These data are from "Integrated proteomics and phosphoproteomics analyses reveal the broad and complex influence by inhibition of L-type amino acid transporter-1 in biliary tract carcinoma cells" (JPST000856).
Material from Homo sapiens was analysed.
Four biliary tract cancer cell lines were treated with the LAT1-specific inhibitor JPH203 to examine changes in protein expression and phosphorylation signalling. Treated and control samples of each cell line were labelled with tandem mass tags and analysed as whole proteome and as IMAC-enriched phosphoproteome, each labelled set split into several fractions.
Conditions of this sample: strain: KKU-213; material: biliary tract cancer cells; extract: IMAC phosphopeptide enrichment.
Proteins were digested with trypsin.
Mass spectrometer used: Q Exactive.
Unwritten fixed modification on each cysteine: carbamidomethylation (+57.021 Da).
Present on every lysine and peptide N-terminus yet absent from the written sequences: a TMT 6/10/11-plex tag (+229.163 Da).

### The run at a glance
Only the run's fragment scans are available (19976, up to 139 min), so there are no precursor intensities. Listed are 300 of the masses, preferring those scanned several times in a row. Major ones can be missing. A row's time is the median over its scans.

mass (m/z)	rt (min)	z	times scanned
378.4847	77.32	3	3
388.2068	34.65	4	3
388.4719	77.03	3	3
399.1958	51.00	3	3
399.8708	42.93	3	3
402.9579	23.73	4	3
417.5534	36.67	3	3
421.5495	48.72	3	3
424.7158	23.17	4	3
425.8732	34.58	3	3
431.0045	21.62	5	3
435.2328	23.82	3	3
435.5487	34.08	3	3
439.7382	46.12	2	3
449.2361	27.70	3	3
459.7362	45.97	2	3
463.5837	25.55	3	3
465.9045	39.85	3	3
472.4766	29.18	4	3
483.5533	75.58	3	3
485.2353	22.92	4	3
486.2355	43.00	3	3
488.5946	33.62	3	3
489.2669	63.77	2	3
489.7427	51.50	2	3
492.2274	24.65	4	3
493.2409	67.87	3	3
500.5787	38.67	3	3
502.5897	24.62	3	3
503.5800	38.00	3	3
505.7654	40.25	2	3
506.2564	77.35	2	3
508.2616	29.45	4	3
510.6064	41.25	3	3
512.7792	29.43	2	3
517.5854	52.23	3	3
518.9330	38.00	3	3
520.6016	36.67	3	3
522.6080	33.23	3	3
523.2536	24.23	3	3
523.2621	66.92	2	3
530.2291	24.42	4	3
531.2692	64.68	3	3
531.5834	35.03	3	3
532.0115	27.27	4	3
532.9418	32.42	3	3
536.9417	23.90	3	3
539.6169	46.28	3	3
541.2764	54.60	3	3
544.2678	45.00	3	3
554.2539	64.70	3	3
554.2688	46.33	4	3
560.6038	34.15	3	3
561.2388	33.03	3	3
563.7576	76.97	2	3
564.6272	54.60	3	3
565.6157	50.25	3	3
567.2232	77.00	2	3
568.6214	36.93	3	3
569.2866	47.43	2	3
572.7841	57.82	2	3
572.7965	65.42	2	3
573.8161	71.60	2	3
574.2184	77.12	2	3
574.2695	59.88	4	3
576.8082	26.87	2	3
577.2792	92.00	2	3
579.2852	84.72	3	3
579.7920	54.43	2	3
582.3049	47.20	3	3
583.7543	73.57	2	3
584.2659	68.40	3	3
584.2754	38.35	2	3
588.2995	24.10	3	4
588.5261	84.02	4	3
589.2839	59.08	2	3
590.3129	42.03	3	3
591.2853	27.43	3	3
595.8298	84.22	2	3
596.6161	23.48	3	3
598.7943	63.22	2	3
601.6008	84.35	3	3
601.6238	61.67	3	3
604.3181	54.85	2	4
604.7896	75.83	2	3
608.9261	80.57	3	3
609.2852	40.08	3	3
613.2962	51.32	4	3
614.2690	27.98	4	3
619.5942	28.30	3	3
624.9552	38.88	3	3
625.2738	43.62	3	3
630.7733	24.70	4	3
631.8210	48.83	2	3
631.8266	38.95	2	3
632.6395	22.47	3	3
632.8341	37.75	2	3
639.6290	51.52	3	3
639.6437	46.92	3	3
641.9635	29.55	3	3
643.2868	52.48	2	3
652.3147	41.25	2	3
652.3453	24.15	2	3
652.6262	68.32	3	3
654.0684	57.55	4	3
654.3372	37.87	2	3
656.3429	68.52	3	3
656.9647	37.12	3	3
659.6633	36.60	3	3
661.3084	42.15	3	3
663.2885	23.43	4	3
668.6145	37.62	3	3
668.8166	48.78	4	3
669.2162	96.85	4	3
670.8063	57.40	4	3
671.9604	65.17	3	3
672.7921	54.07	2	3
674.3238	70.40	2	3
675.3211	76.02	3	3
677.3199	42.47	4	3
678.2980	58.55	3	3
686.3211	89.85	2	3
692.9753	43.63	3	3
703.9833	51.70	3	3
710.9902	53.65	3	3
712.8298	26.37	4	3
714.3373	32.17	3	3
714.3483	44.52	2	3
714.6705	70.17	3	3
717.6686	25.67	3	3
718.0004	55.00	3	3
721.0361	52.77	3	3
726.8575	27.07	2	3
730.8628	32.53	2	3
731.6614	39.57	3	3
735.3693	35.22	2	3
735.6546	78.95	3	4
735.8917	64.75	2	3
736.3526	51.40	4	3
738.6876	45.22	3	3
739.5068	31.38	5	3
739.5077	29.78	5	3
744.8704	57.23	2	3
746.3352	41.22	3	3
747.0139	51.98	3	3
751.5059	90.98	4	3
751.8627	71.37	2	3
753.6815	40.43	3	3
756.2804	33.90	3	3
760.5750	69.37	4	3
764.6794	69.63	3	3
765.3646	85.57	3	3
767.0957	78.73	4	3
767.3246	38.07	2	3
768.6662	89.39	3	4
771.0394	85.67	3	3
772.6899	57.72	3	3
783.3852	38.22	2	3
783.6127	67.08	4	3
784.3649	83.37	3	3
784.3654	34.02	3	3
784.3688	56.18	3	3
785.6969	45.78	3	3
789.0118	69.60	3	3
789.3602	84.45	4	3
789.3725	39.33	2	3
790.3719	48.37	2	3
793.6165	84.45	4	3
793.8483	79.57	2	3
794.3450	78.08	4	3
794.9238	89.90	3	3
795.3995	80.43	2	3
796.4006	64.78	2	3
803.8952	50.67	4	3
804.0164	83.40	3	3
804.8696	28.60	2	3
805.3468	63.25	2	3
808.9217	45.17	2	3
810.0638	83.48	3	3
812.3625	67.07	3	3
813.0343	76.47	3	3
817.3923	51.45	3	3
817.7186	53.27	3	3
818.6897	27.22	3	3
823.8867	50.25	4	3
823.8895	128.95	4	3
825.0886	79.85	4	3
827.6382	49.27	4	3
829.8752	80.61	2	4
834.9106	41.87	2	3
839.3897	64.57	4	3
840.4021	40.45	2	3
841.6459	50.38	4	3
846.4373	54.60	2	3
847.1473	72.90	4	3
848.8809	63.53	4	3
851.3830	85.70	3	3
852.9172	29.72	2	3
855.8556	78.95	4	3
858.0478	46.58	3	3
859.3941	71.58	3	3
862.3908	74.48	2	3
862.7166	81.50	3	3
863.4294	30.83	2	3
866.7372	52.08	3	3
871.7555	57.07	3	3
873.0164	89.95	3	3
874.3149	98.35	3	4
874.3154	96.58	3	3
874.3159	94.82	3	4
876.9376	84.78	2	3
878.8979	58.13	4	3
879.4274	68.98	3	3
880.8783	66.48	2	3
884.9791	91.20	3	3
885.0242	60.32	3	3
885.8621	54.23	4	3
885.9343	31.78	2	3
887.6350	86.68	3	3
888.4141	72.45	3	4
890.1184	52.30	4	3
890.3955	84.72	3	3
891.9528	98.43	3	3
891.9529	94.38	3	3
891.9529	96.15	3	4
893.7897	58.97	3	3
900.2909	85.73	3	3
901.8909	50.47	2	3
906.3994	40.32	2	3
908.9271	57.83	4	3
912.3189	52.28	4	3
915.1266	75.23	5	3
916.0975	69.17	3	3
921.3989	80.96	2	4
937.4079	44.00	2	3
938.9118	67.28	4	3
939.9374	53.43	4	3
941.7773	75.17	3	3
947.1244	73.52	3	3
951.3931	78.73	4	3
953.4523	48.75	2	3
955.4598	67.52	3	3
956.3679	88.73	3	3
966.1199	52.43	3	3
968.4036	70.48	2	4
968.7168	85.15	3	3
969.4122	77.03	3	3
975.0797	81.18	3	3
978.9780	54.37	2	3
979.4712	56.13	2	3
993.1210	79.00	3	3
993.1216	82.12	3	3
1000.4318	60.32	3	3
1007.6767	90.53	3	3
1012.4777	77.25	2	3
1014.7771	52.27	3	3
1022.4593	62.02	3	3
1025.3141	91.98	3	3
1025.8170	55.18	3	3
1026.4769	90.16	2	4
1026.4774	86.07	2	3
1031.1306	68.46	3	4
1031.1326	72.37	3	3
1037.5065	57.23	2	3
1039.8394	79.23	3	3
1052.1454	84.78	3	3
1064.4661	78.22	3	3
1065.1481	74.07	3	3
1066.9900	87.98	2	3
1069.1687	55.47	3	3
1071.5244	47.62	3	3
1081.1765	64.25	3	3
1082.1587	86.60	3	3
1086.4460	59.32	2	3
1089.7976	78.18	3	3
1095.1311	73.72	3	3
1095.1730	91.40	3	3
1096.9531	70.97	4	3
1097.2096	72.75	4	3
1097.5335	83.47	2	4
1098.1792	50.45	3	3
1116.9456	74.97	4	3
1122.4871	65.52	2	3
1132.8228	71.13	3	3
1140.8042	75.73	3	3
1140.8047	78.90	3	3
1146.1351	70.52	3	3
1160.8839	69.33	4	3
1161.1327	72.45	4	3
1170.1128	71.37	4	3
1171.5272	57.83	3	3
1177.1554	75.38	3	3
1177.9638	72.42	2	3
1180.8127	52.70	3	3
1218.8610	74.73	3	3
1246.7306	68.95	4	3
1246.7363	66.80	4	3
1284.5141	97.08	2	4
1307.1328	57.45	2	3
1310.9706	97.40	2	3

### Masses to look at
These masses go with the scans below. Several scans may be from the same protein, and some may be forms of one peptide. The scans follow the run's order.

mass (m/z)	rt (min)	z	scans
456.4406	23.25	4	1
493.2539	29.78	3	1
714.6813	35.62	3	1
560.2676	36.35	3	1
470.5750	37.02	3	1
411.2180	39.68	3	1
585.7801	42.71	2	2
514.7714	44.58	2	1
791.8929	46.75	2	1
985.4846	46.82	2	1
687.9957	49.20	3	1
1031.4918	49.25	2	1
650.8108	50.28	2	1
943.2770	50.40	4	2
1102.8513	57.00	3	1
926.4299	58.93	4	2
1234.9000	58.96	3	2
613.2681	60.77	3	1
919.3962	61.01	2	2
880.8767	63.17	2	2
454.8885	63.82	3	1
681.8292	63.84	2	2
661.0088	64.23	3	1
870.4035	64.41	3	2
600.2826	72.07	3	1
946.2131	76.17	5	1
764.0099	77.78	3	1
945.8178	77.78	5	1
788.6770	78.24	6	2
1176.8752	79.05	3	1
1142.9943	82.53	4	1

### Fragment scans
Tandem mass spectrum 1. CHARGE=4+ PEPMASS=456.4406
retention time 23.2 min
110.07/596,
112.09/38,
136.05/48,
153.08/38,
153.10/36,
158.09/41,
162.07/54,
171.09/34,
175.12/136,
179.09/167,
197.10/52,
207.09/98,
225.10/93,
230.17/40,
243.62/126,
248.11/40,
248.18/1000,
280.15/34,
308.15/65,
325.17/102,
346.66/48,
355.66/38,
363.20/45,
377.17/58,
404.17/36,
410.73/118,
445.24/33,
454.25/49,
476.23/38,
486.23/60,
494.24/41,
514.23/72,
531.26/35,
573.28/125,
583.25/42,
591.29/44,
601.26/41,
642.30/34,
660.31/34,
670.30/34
Ion assignments: -
Possible sequences: no confident match

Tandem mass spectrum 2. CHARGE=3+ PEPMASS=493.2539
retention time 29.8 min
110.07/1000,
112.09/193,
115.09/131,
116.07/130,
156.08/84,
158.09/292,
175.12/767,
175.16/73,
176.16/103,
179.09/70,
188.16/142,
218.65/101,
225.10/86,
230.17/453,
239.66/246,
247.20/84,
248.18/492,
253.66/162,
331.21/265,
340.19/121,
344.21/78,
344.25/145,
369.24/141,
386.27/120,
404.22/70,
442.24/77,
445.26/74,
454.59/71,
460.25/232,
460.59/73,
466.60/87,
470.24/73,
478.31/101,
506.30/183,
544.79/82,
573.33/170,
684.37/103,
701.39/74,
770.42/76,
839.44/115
Ion assignments:
m/z 175.12: y1
m/z 331.21: y3
m/z 460.25: y4
m/z 573.33: y5
m/z 701.39: y6
m/z 386.27: b1
m/z 158.09: y1-17
m/z 442.24: y4-18
m/z 684.37: y6-17
m/z 770.42: y7-98
m/z 506.30: b2-17
m/z 253.66: b2-17(2+)
m/z 340.19: b4-98(2+)
m/z 404.22: b5-98(2+)
m/z 460.59: p-98(3+)
m/z 225.10: HS internal
m/z 110.07: H immonium
m/z 112.09: R-17 immonium
m/z 230.17: tag ion
Possible sequences:
1. RHSS(ph)QIEGVR 95%

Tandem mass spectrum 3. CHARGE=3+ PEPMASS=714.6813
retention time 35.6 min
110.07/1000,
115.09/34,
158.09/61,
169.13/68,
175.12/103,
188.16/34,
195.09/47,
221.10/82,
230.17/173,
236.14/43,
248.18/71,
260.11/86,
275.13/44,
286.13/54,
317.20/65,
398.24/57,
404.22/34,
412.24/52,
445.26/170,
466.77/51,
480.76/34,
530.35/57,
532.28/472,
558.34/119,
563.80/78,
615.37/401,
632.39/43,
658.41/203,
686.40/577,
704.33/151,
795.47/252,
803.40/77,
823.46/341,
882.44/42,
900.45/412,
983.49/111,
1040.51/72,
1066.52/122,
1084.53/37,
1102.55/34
Ion assignments:
m/z 175.12: y1
m/z 404.22: y4
m/z 532.28: y6
m/z 704.33: y8
m/z 803.40: y9
m/z 900.45: y10
m/z 317.20: b1
m/z 445.26: b2
m/z 558.34: b3
m/z 615.37: b4
m/z 686.40: b5
m/z 823.46: b6
m/z 412.24: b6(2+)
m/z 480.76: b7(2+)
m/z 158.09: y1-17
m/z 882.44: y10-18
m/z 983.49: y11-98
m/z 1084.53: y12-98
m/z 530.35: a3
m/z 658.41: a5
m/z 795.47: a6
m/z 275.13: HH internal
m/z 110.07: H immonium
m/z 230.17: tag ion
Possible sequences:
1. SQLGAHHTT(ph)PVGDGAAGTR 95%

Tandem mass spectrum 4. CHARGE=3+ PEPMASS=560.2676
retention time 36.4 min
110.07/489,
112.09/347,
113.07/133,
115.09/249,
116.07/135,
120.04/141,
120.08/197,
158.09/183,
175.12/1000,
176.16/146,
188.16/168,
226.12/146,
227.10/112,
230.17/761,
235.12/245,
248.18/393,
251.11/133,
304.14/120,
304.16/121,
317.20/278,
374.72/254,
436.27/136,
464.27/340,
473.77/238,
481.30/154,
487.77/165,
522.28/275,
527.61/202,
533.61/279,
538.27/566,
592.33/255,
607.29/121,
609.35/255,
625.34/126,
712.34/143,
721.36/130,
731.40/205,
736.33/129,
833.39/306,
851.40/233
Ion assignments:
m/z 175.12: y1
m/z 304.16: y2
m/z 538.27: y4
m/z 317.20: b1
m/z 464.27: b2
m/z 592.33: b3
m/z 374.72: b4(2+)
m/z 487.77: b6(2+)
m/z 158.09: y1-17
m/z 607.29: y5-98
m/z 736.33: y6-98
m/z 833.39: y7-98
m/z 731.40: b4-17
m/z 522.28: b7-98(2+)
m/z 436.27: a2
m/z 527.61: p-98(3+)
m/z 227.10: PE internal
m/z 235.12: PH internal
m/z 110.07: H immonium
m/z 112.09: R-17 immonium
m/z 120.08: F immonium
m/z 230.17: tag ion
Possible sequences:
1. SFQRPES(ph)PHER 99%

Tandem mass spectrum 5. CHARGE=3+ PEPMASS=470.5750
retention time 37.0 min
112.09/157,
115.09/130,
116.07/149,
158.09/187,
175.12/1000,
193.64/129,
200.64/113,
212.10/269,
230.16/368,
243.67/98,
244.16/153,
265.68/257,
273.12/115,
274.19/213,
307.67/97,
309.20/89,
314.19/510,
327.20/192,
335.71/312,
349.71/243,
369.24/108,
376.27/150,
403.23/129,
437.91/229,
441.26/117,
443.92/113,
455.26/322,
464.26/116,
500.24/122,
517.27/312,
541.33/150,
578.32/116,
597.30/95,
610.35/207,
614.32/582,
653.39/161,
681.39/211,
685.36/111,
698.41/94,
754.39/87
Ion assignments:
m/z 175.12: y1
m/z 403.23: y3
m/z 517.27: y4
m/z 614.32: y5
m/z 307.67: y5(2+)
m/z 685.36: y6
m/z 193.64: b1(2+)
m/z 244.16: b2(2+)
m/z 158.09: y1-17
m/z 273.12: y2-17
m/z 500.24: y4-17
m/z 597.30: y5-17
m/z 754.39: y7-98
m/z 541.33: b3-17
m/z 314.19: b4-98(2+)
m/z 698.41: b5-98
m/z 349.71: b5-98(2+)
m/z 455.26: b7-98(2+)
m/z 437.91: p-98(3+)
m/z 212.10: PN internal
m/z 112.09: R-17 immonium
Possible sequences:
1. RTAS(ph)APNLDR 98%

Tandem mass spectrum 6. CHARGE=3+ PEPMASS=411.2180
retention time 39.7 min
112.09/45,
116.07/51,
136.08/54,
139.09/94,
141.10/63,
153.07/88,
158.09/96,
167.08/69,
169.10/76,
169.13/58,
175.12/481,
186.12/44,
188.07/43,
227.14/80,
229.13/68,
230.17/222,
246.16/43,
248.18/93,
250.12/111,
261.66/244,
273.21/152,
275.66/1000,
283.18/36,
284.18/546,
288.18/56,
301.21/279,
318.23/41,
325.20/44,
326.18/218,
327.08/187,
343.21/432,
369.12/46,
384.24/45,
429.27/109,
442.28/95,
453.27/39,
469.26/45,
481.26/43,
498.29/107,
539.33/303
Ion assignments:
m/z 175.12: y1
m/z 246.16: y2
m/z 343.21: y3
m/z 442.28: y4
m/z 539.33: y5
m/z 301.21: b1
m/z 429.27: b2
m/z 158.09: y1-17
m/z 229.13: y2-17
m/z 325.20: y3-18
m/z 326.18: y3-17
m/z 498.29: b3-98
m/z 273.21: a1
m/z 141.10: PA-28 internal
m/z 169.10: PA internal
m/z 112.09: R-17 immonium
m/z 230.17: tag ion
Possible sequences:
1. AQS(ph)PPVPAR 99%

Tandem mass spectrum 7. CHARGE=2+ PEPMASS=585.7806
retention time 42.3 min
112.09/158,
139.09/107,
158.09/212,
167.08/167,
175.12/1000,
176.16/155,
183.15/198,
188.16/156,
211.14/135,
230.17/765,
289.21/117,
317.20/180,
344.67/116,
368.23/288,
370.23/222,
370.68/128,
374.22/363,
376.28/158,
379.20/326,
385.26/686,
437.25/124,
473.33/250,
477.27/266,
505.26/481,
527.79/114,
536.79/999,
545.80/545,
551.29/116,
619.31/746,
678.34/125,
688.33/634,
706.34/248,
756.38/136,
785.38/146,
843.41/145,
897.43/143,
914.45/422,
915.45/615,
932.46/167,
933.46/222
Ion assignments:
m/z 175.12: y1
m/z 385.26: y3
m/z 317.20: b1
m/z 374.22: b2
m/z 505.26: b3
m/z 619.31: b4
m/z 158.09: y1-17
m/z 368.23: y3-17
m/z 756.38: y7-98
m/z 688.33: b5-98
m/z 785.38: b6-98
m/z 289.21: a1
m/z 477.27: a3
m/z 536.79: p-98(2+)
m/z 183.15: PL-28 internal
m/z 211.14: PL internal
m/z 112.09: R-17 immonium
m/z 230.17: tag ion
Possible sequences:
1. SGMNS(ph)PLR 99%

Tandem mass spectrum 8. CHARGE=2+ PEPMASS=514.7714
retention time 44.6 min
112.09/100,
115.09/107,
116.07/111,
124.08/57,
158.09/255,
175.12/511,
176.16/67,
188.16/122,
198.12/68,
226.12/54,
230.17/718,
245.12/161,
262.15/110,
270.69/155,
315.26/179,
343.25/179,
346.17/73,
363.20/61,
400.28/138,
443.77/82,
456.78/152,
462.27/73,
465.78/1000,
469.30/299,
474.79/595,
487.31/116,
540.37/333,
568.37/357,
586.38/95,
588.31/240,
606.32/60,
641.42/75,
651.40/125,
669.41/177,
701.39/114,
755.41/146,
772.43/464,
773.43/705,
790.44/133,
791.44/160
Ion assignments:
m/z 175.12: y1
m/z 262.15: y2
m/z 363.20: y3
m/z 462.27: y4
m/z 343.25: b1
m/z 400.28: b2
m/z 158.09: y1-17
m/z 245.12: y2-17
m/z 346.17: y3-17
m/z 588.31: y6-98
m/z 469.30: b3-98
m/z 568.37: b4-98
m/z 669.41: b5-98
m/z 315.26: a1
m/z 465.78: p-98(2+)
m/z 112.09: R-17 immonium
m/z 230.17: tag ion
Possible sequences:
1. IGS(ph)VTSR 98%

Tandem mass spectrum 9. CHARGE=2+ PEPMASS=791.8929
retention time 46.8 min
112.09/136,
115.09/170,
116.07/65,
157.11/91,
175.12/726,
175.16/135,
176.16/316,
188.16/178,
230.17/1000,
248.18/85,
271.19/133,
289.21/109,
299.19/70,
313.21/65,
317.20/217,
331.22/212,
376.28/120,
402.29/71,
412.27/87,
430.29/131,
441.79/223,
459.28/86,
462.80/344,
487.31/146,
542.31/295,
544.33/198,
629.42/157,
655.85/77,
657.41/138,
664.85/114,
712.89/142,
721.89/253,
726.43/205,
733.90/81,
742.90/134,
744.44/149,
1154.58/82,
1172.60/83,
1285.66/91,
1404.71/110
Ion assignments:
m/z 175.12: y1
m/z 331.22: y2
m/z 317.20: b1
m/z 430.29: b2
m/z 487.31: b3
m/z 544.33: b4
m/z 657.41: b5
m/z 744.44: b6
m/z 157.11: y1-18
m/z 313.21: y2-18
m/z 412.27: b2-18
m/z 726.43: b6-18
m/z 1154.58: b10-98
m/z 655.85: b11-98(2+)
m/z 289.21: a1
m/z 402.29: a2
m/z 629.42: a5
m/z 742.90: p-98(2+)
m/z 112.09: R-17 immonium
m/z 230.17: tag ion
Possible sequences:
1. SLGGISPS(ph)EDRR 90%
2. SLGGIS(ph)PSEDRR 5%

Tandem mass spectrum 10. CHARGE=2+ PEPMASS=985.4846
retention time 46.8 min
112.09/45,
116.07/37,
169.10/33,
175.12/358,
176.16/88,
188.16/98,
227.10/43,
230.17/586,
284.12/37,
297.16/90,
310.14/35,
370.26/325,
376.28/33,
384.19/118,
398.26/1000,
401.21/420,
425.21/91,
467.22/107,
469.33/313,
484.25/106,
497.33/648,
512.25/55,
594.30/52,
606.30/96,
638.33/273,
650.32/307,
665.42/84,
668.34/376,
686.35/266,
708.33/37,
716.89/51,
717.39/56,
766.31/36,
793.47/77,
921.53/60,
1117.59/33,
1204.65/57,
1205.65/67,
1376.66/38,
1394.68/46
Ion assignments:
m/z 175.12: y1
m/z 401.21: y3
m/z 766.31: y6
m/z 398.26: b2
m/z 497.33: b3
m/z 665.42: b5
m/z 793.47: b6
m/z 921.53: b7
m/z 1204.65: b10
m/z 384.19: y3-17
m/z 484.25: y4-98
m/z 668.34: y6-98
m/z 370.26: a2
m/z 469.33: a3
m/z 169.10: PA internal
m/z 227.10: PE internal
m/z 284.12: PAD internal
m/z 297.16: PAQ internal
m/z 425.21: PAQQ internal
m/z 112.09: R-17 immonium
m/z 230.17: tag ion
m/z 1205.65: b10 13C
Possible sequences:
1. PAVPAQQPADPST(ph)PER 95%
2. PAVPAQQPADPS(ph)TPER 5%

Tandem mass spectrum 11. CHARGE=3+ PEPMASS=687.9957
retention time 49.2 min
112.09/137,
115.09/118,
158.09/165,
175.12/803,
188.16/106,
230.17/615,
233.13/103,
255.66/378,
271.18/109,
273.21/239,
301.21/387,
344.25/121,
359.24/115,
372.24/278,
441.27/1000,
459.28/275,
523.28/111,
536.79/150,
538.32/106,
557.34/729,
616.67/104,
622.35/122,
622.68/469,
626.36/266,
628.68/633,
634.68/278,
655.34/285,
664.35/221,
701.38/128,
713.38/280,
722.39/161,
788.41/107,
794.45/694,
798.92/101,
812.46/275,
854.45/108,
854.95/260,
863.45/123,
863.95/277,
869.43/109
Ion assignments:
m/z 175.12: y1
m/z 359.24: y3
m/z 557.34: y5
m/z 301.21: b1
m/z 372.24: b2
m/z 158.09: y1-17
m/z 271.18: y2-17
m/z 626.36: y6-98
m/z 794.45: y8-98
m/z 713.38: y13-98(2+)
m/z 441.27: b3-98
m/z 538.32: b4-98
m/z 701.38: b5-98
m/z 788.41: b6-98
m/z 536.79: b8-98(2+)
m/z 273.21: a1
m/z 344.25: a2
m/z 112.09: R-17 immonium
m/z 230.17: tag ion
Possible sequences:
1. AAS(ph)PYSQRPAS(ph)PTAIR 90%
2. AASPYS(ph)QRPAS(ph)PTAIR 5%

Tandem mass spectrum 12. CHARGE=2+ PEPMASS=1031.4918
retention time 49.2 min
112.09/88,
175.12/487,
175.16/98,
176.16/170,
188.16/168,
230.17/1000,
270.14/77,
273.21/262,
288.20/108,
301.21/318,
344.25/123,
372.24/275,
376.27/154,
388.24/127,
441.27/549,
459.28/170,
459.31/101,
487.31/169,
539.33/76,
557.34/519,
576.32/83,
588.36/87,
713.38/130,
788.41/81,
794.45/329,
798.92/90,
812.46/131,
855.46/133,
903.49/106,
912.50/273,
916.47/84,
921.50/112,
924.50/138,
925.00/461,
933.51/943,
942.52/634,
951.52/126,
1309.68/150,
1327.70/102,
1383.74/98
Same neutral mass as scan 11, in a different charge state and at about the same time. The peaks in common include scan 11's b1, b2, y1 and y5.
Ion assignments:
m/z 175.12: y1
m/z 288.20: y2
m/z 557.34: y5
m/z 301.21: b1
m/z 372.24: b2
m/z 539.33: y5-18
m/z 794.45: y8-98
m/z 713.38: y13-98(2+)
m/z 441.27: b3-98
m/z 788.41: b6-98
m/z 916.47: b7-98
m/z 273.21: a1
m/z 344.25: a2
m/z 270.14: PTA internal
m/z 112.09: R-17 immonium
m/z 230.17: tag ion
Possible sequences:
1. AAS(ph)PYSQRPAS(ph)PTAIR 80%
2. AASPYS(ph)QRPAS(ph)PTAIR 15%

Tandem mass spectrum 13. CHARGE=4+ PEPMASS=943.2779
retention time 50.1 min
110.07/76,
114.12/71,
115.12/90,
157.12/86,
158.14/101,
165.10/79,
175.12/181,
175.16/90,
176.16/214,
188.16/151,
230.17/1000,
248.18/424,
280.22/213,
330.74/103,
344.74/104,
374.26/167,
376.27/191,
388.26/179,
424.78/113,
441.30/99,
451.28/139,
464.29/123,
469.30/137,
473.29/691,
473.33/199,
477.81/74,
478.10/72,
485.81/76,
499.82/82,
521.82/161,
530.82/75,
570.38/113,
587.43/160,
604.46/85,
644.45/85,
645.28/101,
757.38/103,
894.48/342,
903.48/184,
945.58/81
Ion assignments: -
Possible sequences: no reliable match

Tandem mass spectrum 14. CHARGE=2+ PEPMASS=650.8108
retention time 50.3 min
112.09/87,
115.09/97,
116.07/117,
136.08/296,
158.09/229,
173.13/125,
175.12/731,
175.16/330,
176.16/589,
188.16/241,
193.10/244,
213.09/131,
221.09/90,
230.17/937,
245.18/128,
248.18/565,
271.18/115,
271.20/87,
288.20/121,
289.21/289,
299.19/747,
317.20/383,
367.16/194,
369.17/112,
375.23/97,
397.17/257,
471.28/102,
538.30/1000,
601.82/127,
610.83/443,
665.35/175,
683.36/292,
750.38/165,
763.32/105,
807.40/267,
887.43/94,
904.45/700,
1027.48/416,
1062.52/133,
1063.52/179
Ion assignments:
m/z 175.12: y1
m/z 288.20: y2
m/z 375.23: y3
m/z 538.30: y4
m/z 750.38: y6
m/z 807.40: y7
m/z 904.45: y8
m/z 397.17: b1
m/z 763.32: b5
m/z 158.09: y1-17
m/z 271.18: y2-17
m/z 887.43: y8-17
m/z 665.35: b5-98
m/z 369.17: a1
m/z 601.82: p-98(2+)
m/z 367.16: PGPD internal
m/z 112.09: R-17 immonium
m/z 136.08: Y immonium
m/z 230.17: tag ion
Possible sequences:
1. S(ph)PGPDYSLR 99%

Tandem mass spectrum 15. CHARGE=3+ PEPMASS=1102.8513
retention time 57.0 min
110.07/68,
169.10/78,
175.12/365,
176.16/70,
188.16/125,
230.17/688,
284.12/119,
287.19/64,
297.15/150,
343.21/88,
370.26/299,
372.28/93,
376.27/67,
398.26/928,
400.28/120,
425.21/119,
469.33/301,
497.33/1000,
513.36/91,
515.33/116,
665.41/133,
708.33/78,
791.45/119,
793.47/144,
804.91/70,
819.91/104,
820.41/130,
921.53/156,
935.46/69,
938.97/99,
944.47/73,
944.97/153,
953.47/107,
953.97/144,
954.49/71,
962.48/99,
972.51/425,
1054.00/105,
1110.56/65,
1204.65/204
Ion assignments: -
Possible sequences: unidentified

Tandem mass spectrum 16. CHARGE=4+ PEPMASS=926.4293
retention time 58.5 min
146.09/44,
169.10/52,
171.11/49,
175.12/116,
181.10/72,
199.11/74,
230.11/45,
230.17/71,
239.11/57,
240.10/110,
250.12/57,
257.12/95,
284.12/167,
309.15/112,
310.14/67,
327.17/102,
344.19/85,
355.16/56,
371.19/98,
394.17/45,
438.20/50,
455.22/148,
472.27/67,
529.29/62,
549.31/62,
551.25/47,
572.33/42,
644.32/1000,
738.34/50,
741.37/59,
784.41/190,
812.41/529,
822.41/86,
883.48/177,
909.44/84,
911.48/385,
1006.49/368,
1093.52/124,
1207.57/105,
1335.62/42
Ion assignments:
m/z 175.12: y1
m/z 549.31: y4
m/z 822.41: y7
m/z 909.44: y8
m/z 455.22: y8(2+)
m/z 1006.49: y9
m/z 1093.52: y10
m/z 1207.57: y11
m/z 1335.62: y12
m/z 472.27: b3
m/z 529.29: b4
m/z 644.32: b5
m/z 741.37: b6
m/z 812.41: b7
m/z 911.48: b8
m/z 784.41: a7
m/z 883.48: a8
m/z 169.10: PA internal
m/z 171.11: AV internal
m/z 181.10: PT-18 internal
m/z 199.11: PT internal
m/z 230.11: TQ internal
m/z 257.12: QQ internal
m/z 284.12: DPA internal
m/z 309.15: PTQ-18 internal
m/z 327.17: PTQ internal
m/z 355.16: PEQ internal
m/z 230.17: tag ion
Possible sequences:
1. GGQGDPAVPTQQPADPST(ph)PEQQNSPSGSEQFVR 55%
2. GGQGDPAVPTQQPADPS(ph)TPEQQNSPSGSEQFVR 20%
3. GGQGDPAVPT(ph)QQPADPSTPEQQNSPSGSEQFVR 15%

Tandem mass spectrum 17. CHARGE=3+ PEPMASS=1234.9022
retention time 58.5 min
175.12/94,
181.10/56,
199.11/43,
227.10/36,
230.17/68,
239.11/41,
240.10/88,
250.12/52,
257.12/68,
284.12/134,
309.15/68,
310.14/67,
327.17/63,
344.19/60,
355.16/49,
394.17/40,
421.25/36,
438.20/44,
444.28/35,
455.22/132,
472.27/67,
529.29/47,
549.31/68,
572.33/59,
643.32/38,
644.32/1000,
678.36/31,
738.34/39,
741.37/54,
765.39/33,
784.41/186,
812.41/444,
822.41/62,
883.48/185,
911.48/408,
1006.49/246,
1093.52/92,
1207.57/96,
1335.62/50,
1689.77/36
Ion assignments:
m/z 175.12: y1
m/z 421.25: y3
m/z 549.31: y4
m/z 678.36: y5
m/z 765.39: y6
m/z 822.41: y7
m/z 455.22: y8(2+)
m/z 1006.49: y9
m/z 1093.52: y10
m/z 1207.57: y11
m/z 1335.62: y12
m/z 1689.77: y15
m/z 472.27: b3
m/z 529.29: b4
m/z 644.32: b5
m/z 741.37: b6
m/z 812.41: b7
m/z 911.48: b8
m/z 444.28: a3
m/z 784.41: a7
m/z 883.48: a8
m/z 181.10: PT-18 internal
m/z 199.11: PT internal
m/z 227.10: PE internal
m/z 257.12: QQ internal
m/z 284.12: DPA internal
m/z 309.15: PTQ-18 internal
m/z 327.17: PTQ internal
m/z 355.16: PEQ internal
m/z 230.17: tag ion
Possible sequences:
1. GGQGDPAVPTQQPADPST(ph)PEQQNSPSGSEQFVR 60%
2. GGQGDPAVPTQQPADPS(ph)TPEQQNSPSGSEQFVR 20%
3. GGQGDPAVPT(ph)QQPADPSTPEQQNSPSGSEQFVR 15%

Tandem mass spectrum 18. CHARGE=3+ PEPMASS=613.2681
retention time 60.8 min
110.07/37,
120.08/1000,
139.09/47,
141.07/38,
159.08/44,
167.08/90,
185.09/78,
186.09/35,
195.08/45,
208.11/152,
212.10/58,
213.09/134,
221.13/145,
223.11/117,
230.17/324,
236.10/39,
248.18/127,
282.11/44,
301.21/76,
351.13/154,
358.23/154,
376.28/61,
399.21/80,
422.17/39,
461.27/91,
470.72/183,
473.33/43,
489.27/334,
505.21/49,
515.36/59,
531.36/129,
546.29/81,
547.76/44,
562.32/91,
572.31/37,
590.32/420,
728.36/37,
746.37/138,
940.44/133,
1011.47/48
Ion assignments:
m/z 223.11: y2
m/z 301.21: b1
m/z 358.23: b2
m/z 489.27: b3
m/z 590.32: b4
m/z 572.31: b4-18
m/z 746.37: b6-98
m/z 461.27: a3
m/z 562.32: a4
m/z 141.07: TG-18 internal
m/z 159.08: TG internal
m/z 185.09: PD-28 internal
m/z 186.09: GQ internal
m/z 213.09: PD internal
m/z 120.08: F immonium
m/z 230.17: tag ion
Possible sequences:
1. AGMTSS(ph)PDATTGQTFG 65%
2. AGMTS(ph)SPDATTGQTFG 15%

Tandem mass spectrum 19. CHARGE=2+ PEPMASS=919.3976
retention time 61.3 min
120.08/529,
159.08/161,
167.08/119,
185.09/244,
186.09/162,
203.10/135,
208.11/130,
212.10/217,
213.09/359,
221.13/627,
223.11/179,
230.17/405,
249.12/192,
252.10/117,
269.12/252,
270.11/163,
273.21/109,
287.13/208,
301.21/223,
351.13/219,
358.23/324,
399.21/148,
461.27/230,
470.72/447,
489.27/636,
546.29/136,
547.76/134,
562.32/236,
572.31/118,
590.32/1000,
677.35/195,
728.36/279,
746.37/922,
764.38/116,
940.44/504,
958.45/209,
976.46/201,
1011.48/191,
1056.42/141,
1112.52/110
Ion assignments:
m/z 223.11: y2
m/z 301.21: b1
m/z 358.23: b2
m/z 489.27: b3
m/z 590.32: b4
m/z 677.35: b5
m/z 1056.42: b8
m/z 572.31: b4-18
m/z 746.37: b6-98
m/z 958.45: b8-98
m/z 273.21: a1
m/z 461.27: a3
m/z 562.32: a4
m/z 159.08: TG internal
m/z 185.09: PD-28 internal
m/z 186.09: GQ internal
m/z 203.10: TT internal
m/z 213.09: PD internal
m/z 221.13: TF-28 internal
m/z 249.12: TF internal
m/z 269.12: TGQ-18 internal
m/z 287.13: TGQ internal
m/z 120.08: F immonium
m/z 230.17: tag ion
Possible sequences:
1. AGMTSS(ph)PDATTGQTFG 45%
2. AGMTSSPDAT(ph)TGQTFG 40%
3. AGMTSSPDATT(ph)GQTFG 10%
4. AGMTSSPDATTGQT(ph)FG 5%

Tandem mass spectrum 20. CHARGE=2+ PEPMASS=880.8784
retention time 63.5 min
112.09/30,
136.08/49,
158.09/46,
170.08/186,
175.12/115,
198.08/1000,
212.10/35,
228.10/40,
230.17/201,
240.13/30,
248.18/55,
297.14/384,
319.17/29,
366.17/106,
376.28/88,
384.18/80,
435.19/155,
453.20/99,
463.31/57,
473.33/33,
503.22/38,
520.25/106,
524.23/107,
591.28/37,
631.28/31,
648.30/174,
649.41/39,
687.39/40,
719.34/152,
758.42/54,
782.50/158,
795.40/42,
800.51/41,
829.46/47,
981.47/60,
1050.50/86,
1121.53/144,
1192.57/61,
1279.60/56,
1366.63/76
Ion assignments:
m/z 376.28: y1
m/z 463.31: y2
m/z 112.09: R-17 immonium
m/z 230.17: tag ion
Possible sequences:
1. M(ox)RAGGMS(ph)DS(ph)SK 20%
2. MRAGGM(ox)S(ph)DS(ph)SK 15%

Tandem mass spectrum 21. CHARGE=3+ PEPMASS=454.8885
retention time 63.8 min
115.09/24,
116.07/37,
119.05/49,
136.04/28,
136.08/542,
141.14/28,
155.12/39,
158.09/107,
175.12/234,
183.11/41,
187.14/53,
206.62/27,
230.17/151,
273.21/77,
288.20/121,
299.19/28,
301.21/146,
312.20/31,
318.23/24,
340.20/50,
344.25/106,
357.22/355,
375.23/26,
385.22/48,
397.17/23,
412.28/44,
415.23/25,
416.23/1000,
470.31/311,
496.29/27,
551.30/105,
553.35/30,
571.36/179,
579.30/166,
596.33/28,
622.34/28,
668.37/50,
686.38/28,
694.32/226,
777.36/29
Ion assignments:
m/z 175.12: y1
m/z 288.20: y2
m/z 301.21: b1
m/z 416.23: b2
m/z 579.30: b3
m/z 694.32: b4
m/z 158.09: y1-17
m/z 357.22: y3-98
m/z 470.31: y4-98
m/z 571.36: y5-98
m/z 686.38: y6-98
m/z 777.36: b5-18
m/z 273.21: a1
m/z 551.30: a3
m/z 136.08: Y immonium
m/z 230.17: tag ion
Possible sequences:
1. ADYDTLS(ph)LR 95%

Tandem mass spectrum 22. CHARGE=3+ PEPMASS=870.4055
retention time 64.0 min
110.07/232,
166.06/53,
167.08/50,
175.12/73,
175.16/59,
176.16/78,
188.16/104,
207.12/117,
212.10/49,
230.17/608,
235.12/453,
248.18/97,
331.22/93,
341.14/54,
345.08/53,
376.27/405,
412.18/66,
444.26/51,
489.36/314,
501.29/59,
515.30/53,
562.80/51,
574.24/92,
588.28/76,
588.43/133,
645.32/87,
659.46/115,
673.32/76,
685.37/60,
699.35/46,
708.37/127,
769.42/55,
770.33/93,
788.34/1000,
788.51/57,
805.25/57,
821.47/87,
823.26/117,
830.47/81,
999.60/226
Ion assignments: -
Possible sequences: unassigned

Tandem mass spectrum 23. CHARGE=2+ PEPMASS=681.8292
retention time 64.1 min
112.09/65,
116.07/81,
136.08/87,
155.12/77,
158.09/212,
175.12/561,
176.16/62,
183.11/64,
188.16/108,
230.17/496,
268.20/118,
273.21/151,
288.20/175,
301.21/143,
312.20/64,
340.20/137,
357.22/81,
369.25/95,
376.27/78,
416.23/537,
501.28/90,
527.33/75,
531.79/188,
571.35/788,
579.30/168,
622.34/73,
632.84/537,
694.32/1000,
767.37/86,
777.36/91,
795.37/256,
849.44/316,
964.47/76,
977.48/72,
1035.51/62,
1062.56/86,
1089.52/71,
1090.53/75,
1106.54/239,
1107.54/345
The same neutral mass as scan 21, in a different charge state and at about the same time. Recurring here: that scan's b1, b2, b3, b4, y1 and y2.
Ion assignments:
m/z 175.12: y1
m/z 288.20: y2
m/z 301.21: b1
m/z 416.23: b2
m/z 579.30: b3
m/z 694.32: b4
m/z 795.37: b5
m/z 158.09: y1-17
m/z 357.22: y3-98
m/z 571.35: y5-98
m/z 849.44: y7-98
m/z 964.47: y8-98
m/z 777.36: b5-18
m/z 977.48: b7-98
m/z 273.21: a1
m/z 767.37: a5
m/z 632.84: p-98(2+)
m/z 112.09: R-17 immonium
m/z 136.08: Y immonium
m/z 230.17: tag ion
Possible sequences:
1. ADYDTLS(ph)LR 99%

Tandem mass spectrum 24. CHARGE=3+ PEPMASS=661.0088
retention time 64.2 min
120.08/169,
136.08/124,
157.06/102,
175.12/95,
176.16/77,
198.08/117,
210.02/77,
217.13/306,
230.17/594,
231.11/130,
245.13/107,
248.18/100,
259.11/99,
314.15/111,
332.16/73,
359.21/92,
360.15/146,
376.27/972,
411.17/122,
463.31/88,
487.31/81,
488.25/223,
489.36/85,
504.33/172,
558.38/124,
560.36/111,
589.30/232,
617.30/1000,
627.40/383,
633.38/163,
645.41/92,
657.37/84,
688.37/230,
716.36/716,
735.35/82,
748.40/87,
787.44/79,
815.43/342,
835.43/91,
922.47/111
Ion assignments:
m/z 376.27: y1
m/z 504.33: y2
m/z 633.38: y3
m/z 748.40: y4
m/z 835.43: y5
m/z 922.47: y6
m/z 359.21: b1
m/z 488.25: b2
m/z 617.30: b3
m/z 716.36: b4
m/z 815.43: b5
m/z 487.31: y2-17
m/z 589.30: a3
m/z 688.37: a4
m/z 787.44: a5
m/z 217.13: PF-28 internal
m/z 245.13: PF internal
m/z 314.15: PFS-18 internal
m/z 332.16: PFS internal
m/z 120.08: F immonium
m/z 230.17: tag ion
Possible sequences:
1. EEEVVPFSSDEQK 99%

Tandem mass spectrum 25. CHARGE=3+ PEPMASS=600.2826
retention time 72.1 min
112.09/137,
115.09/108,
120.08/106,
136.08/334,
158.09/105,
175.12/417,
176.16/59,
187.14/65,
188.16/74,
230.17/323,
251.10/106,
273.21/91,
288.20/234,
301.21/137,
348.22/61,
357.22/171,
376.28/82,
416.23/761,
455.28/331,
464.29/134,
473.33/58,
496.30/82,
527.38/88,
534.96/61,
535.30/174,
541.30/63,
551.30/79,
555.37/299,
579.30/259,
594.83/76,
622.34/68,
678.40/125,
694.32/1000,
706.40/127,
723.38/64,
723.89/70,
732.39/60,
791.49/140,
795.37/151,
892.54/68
Against scan 23, the neutral mass is about 436.18 Da heavier. The peaks in common include scan 23's b1, b2, b3, b4, b5, y1 and y2.
Ion assignments:
m/z 175.12: y1
m/z 288.20: y2
m/z 301.21: b1
m/z 416.23: b2
m/z 579.30: b3
m/z 694.32: b4
m/z 795.37: b5
m/z 158.09: y1-17
m/z 357.22: y3-98
m/z 273.21: a1
m/z 551.30: a3
m/z 112.09: R-17 immonium
m/z 136.08: Y immonium
m/z 230.17: tag ion
Possible sequences:
1. ADYDTLS(ph)LRS(ph)LR 95%

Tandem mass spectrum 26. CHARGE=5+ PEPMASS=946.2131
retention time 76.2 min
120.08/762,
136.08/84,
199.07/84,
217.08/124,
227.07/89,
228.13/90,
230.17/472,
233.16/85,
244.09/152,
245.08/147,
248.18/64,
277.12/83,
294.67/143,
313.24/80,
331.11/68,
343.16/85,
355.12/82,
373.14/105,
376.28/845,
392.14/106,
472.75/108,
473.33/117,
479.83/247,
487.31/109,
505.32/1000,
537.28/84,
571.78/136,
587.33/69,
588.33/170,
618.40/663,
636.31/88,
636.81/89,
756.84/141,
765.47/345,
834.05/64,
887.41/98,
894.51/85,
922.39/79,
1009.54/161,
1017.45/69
Ion assignments:
m/z 376.28: y1
m/z 505.32: y2
m/z 618.40: y3
m/z 765.47: y4
m/z 894.51: y5
m/z 1009.54: y6
m/z 588.33: b3
m/z 294.67: b3(2+)
m/z 472.75: b6(2+)
m/z 537.28: b7(2+)
m/z 487.31: y2-18
m/z 571.78: b8-98(2+)
m/z 636.31: b9-98(2+)
m/z 199.07: DT-18 internal
m/z 217.08: DT internal
m/z 227.07: ED-18 internal
m/z 228.13: VQ internal
m/z 244.09: NE internal
m/z 245.08: ED internal
m/z 277.12: FE internal
m/z 343.16: DVQ internal
m/z 355.12: QDE-18 internal
m/z 373.14: QDE internal
m/z 392.14: FED internal
m/z 120.08: F immonium
m/z 230.17: tag ion
m/z 636.81: b9-98(2+) 13C
Possible sequences:
1. RSDVQEES(ph)EGSDTDDNKDS(ph)AAFEDNEVQDEFLEK at M+2 35%
2. RSDVQEES(ph)EGS(ph)DTDDNKDSAAFEDNEVQDEFLEK at M+2 30%
3. RSDVQEES(ph)EGSDT(ph)DDNKDSAAFEDNEVQDEFLEK at M+2 25%

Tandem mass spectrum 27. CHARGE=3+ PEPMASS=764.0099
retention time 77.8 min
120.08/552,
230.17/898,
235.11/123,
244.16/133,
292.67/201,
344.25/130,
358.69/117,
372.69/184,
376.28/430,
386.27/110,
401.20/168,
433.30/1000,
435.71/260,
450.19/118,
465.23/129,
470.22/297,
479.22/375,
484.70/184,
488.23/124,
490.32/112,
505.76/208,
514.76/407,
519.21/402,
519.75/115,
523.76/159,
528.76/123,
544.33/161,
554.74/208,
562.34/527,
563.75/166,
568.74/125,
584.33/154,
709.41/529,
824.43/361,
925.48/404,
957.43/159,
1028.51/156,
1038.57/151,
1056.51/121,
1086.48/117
Ion assignments:
m/z 376.28: y1
m/z 433.30: y2
m/z 562.34: y3
m/z 709.41: y4
m/z 824.43: y5
m/z 925.48: y6
m/z 1038.57: y7
m/z 386.27: b1
m/z 450.19: b5(2+)
m/z 544.33: y3-18
m/z 584.33: b3-98
m/z 292.67: b3-98(2+)
m/z 372.69: b4-98(2+)
m/z 401.20: b5-98(2+)
m/z 484.70: b6-98(2+)
m/z 120.08: F immonium
m/z 230.17: tag ion
Possible sequences:
1. RES(ph)CGS(ph)SVLTDFEGK 90%
2. RES(ph)CGSS(ph)VLTDFEGK 5%

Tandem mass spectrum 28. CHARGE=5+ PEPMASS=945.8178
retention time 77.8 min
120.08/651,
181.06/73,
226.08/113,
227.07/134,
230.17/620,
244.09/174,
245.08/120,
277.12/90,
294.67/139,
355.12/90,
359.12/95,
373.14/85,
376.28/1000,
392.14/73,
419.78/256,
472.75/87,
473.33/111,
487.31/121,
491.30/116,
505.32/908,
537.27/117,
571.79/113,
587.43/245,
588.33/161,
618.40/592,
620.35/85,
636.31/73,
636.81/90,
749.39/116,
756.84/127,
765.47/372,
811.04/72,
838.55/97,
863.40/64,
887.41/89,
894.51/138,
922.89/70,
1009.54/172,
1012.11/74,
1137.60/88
Ion assignments:
m/z 376.28: y1
m/z 505.32: y2
m/z 618.40: y3
m/z 765.47: y4
m/z 894.51: y5
m/z 1009.54: y6
m/z 1137.60: y7
m/z 588.33: b3
m/z 294.67: b3(2+)
m/z 472.75: b6(2+)
m/z 537.27: b7(2+)
m/z 487.31: y2-18
m/z 571.79: b8-98(2+)
m/z 636.31: b9-98(2+)
m/z 226.08: NE-18 internal
m/z 227.07: ED-18 internal
m/z 244.09: NE internal
m/z 245.08: ED internal
m/z 277.12: FE internal
m/z 355.12: QDE-18 internal
m/z 359.12: EDN internal
m/z 373.14: QDE internal
m/z 392.14: FED internal
m/z 120.08: F immonium
m/z 230.17: tag ion
m/z 636.81: b9-98(2+) 13C
Possible sequences:
1. RSDVQEES(ph)EGSDTDDNKDS(ph)AAFEDNEVQDEFLEK 35%
2. RSDVQEES(ph)EGS(ph)DTDDNKDSAAFEDNEVQDEFLEK 30%
3. RSDVQEES(ph)EGSDT(ph)DDNKDSAAFEDNEVQDEFLEK 25%

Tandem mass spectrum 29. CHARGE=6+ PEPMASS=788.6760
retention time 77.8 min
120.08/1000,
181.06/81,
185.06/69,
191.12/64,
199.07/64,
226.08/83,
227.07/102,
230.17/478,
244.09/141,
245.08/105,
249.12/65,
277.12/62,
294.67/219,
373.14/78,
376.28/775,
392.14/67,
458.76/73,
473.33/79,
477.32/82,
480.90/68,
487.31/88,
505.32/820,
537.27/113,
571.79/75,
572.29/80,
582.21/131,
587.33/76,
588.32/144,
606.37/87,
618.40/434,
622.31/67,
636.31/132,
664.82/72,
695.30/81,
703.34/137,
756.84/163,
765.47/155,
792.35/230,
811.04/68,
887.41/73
Ion assignments:
m/z 376.28: y1
m/z 505.32: y2
m/z 618.40: y3
m/z 765.47: y4
m/z 588.32: b3
m/z 294.67: b3(2+)
m/z 537.27: b7(2+)
m/z 487.31: y2-18
m/z 571.79: b8-98(2+)
m/z 636.31: b9-98(2+)
m/z 664.82: b10-98(2+)
m/z 226.08: NE-18 internal
m/z 227.07: ED-18 internal
m/z 244.09: NE internal
m/z 245.08: ED internal
m/z 249.12: FE-28 internal
m/z 277.12: FE internal
m/z 373.14: QDE internal
m/z 392.14: FED internal
m/z 587.33: DNK internal
m/z 120.08: F immonium
m/z 230.17: tag ion
m/z 572.29: b8-98(2+) 13C
Possible sequences:
1. RSDVQEES(ph)EGSDTDDNKDS(ph)AAFEDNEVQDEFLEK at M+2 25%
2. RSDVQEES(ph)EGSDT(ph)DDNKDSAAFEDNEVQDEFLEK at M+2 20%
3. RSDVQEES(ph)EGS(ph)DTDDNKDSAAFEDNEVQDEFLEK at M+2 15%
4. RSDVQEES(ph)EGS(ph)DTDDNKDSAAFEDN(deam)EVQDEFLEK at M+1 10%

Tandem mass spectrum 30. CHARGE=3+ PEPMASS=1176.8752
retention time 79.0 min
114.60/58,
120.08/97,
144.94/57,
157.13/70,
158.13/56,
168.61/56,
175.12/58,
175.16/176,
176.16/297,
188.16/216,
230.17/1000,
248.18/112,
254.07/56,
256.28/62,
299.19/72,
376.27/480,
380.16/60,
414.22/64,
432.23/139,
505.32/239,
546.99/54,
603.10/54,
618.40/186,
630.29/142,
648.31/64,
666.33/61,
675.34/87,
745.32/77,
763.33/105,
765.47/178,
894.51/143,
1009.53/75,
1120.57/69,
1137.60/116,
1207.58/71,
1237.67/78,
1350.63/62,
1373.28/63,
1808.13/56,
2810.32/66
Ion assignments:
m/z 376.27: y1
m/z 505.32: y2
m/z 618.40: y3
m/z 765.47: y4
m/z 894.51: y5
m/z 1009.53: y6
m/z 1137.60: y7
m/z 432.23: b2
m/z 648.31: b4
m/z 763.33: b5
m/z 675.34: b8(2+)
m/z 1120.57: y7-17
m/z 414.22: b2-18
m/z 630.29: b4-18
m/z 745.32: b5-18
m/z 666.33: b8-18(2+)
m/z 120.08: F immonium
m/z 230.17: tag ion
Possible sequences:
1. SDTDDNKDS(ph)AAFEDNEVQDEFLEK 90%

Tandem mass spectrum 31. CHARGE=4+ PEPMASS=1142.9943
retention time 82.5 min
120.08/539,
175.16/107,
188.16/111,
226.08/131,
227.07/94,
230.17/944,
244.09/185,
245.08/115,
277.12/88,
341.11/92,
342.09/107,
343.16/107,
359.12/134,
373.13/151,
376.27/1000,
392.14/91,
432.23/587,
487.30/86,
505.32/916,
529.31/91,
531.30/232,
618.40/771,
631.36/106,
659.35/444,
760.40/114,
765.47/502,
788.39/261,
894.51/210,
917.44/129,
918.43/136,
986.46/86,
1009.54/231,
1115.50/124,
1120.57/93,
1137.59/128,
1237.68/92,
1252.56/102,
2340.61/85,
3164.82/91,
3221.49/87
Ion assignments:
m/z 376.27: y1
m/z 505.32: y2
m/z 618.40: y3
m/z 765.47: y4
m/z 894.51: y5
m/z 1009.54: y6
m/z 1137.59: y7
m/z 432.23: b2
m/z 531.30: b3
m/z 659.35: b4
m/z 788.39: b5
m/z 917.44: b6
m/z 487.30: y2-18
m/z 1120.57: y7-17
m/z 986.46: b7-98
m/z 1115.50: b8-98
m/z 631.36: a4
m/z 760.40: a5
m/z 226.08: NE-18 internal
m/z 227.07: ED-18 internal
m/z 244.09: NE internal
m/z 245.08: ED internal
m/z 277.12: FE internal
m/z 341.11: EDN-18 internal
m/z 343.16: DVQ internal
m/z 359.12: EDN internal
m/z 373.13: QDE internal
m/z 392.14: FED internal
m/z 120.08: F immonium
m/z 230.17: tag ion
m/z 918.43: b6 13C
Possible sequences:
1. SDVQEES(ph)EGS(ph)DTDDNKDSAAFEDNEVQDEFLEK 25%
2. SDVQEES(ph)EGSDTDDNKDS(ph)AAFEDNEVQDEFLEK 20%
3. SDVQEES(ph)EGSDT(ph)DDNKDSAAFEDNEVQDEFLEK 15%
4. SDVQEESEGS(ph)DTDDNKDS(ph)AAFEDNEVQDEFLEK 10%

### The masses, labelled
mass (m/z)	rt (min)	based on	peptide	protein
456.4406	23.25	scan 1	unlabelled	-
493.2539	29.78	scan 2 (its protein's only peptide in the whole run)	RHSS(ph)QIEGVR	BRWD3 (rests on one peptide)
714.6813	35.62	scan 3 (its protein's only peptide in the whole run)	SQLGAHHTT(ph)PVGDGAAGTR	TMEM41B (rests on one peptide)
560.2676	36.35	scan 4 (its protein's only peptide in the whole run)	SFQRPES(ph)PHER	CCDC187 (rests on one peptide)
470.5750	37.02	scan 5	RTAS(ph)APNLDR	a variant or close relative of PPFIBP1
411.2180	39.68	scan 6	AQS(ph)PPVPAR	CSPP1
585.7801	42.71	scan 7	SGMNS(ph)PLR	ZNF148
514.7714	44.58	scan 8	IGS(ph)VTSR	PKP4
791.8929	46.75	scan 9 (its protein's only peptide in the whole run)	SLGGISPS(ph)EDRR (site uncertain)	MYO9A (rests on one peptide)
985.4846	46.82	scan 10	PAVPAQQPADPST(ph)PER (site uncertain)	ZNF185
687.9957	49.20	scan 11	AAS(ph)PYSQRPAS(ph)PTAIR (site uncertain)	PKP4
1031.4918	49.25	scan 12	AAS(ph)PYSQRPAS(ph)PTAIR (site uncertain)	PKP4
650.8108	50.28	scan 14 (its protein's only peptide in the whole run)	S(ph)PGPDYSLR	GFI1 (rests on one peptide)
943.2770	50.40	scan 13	unlabelled	-
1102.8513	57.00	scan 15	unlabelled	-
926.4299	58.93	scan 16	GGQGDPAVPTQQPADPST(ph)PEQQNSPSGSEQFVR (site uncertain)	ZNF185
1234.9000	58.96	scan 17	GGQGDPAVPTQQPADPST(ph)PEQQNSPSGSEQFVR (site uncertain)	ZNF185
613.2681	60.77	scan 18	AGMTSS(ph)PDATTGQTFG (uncertain)	ZNF148, if the peptide is right
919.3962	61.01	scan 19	AGMTSS(ph)PDATTGQTFG (site uncertain)	ZNF148
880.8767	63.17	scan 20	M(ox)RAGGMS(ph)DS(ph)SK (only a guess)	GBF1, if the peptide is right
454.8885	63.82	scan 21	ADYDTLS(ph)LR	PKP3
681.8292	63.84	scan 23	ADYDTLS(ph)LR	PKP3
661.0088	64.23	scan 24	EEEVVPFSSDEQK	ZNF185
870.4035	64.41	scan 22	unlabelled	-
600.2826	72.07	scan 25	ADYDTLS(ph)LRS(ph)LR	PKP3
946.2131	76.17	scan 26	RSDVQEES(ph)EGSDTDDNKDS(ph)AAFEDNEVQDEFLEK at M+2 (site uncertain)	BAZ1B
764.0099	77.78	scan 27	RES(ph)CGS(ph)SVLTDFEGK (site uncertain)	ZNF185
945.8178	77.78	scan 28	RSDVQEES(ph)EGSDTDDNKDS(ph)AAFEDNEVQDEFLEK (site uncertain)	BAZ1B
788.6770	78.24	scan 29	RSDVQEES(ph)EGSDTDDNKDS(ph)AAFEDNEVQDEFLEK at M+2 (only a guess)	BAZ1B, if the peptide is right
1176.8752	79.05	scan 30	SDTDDNKDS(ph)AAFEDNEVQDEFLEK	BAZ1B
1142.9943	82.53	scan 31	SDVQEES(ph)EGS(ph)DTDDNKDSAAFEDNEVQDEFLEK (only a guess)	BAZ1B, if the peptide is right

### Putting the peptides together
- Scans 7 and 19: 2 peptides of Zinc finger protein 148 (ZNF148, Q9UQR1). These scans cover residues 661-668 and 779-794 of its 794 residues. Scan 18 may belong here too.
- Scans 8, 11 and 12: 2 peptides of Plakophilin-4 (PKP4, Q99569). These scans cover residues 271-286 and 288-294 of its 1192 residues.
- Scans 10, 16, 17, 24 and 27: 4 peptides of Zinc finger protein 185 (ZNF185, O15231). These scans cover residues 163-175, 435-450, 463-477 and 496-528 of its 689 residues.
- Scans 21, 23 and 25: 2 peptides of Plakophilin-3 (PKP3, Q9Y446). These scans cover residues 174-185 of its 797 residues.
- Scans 26, 28 and 30: 2 peptides of Tyrosine-protein kinase BAZ1B (BAZ1B, Q9UIG0). These scans cover residues 698-731 of its 1483 residues. Scans 29 and 31 may belong here too.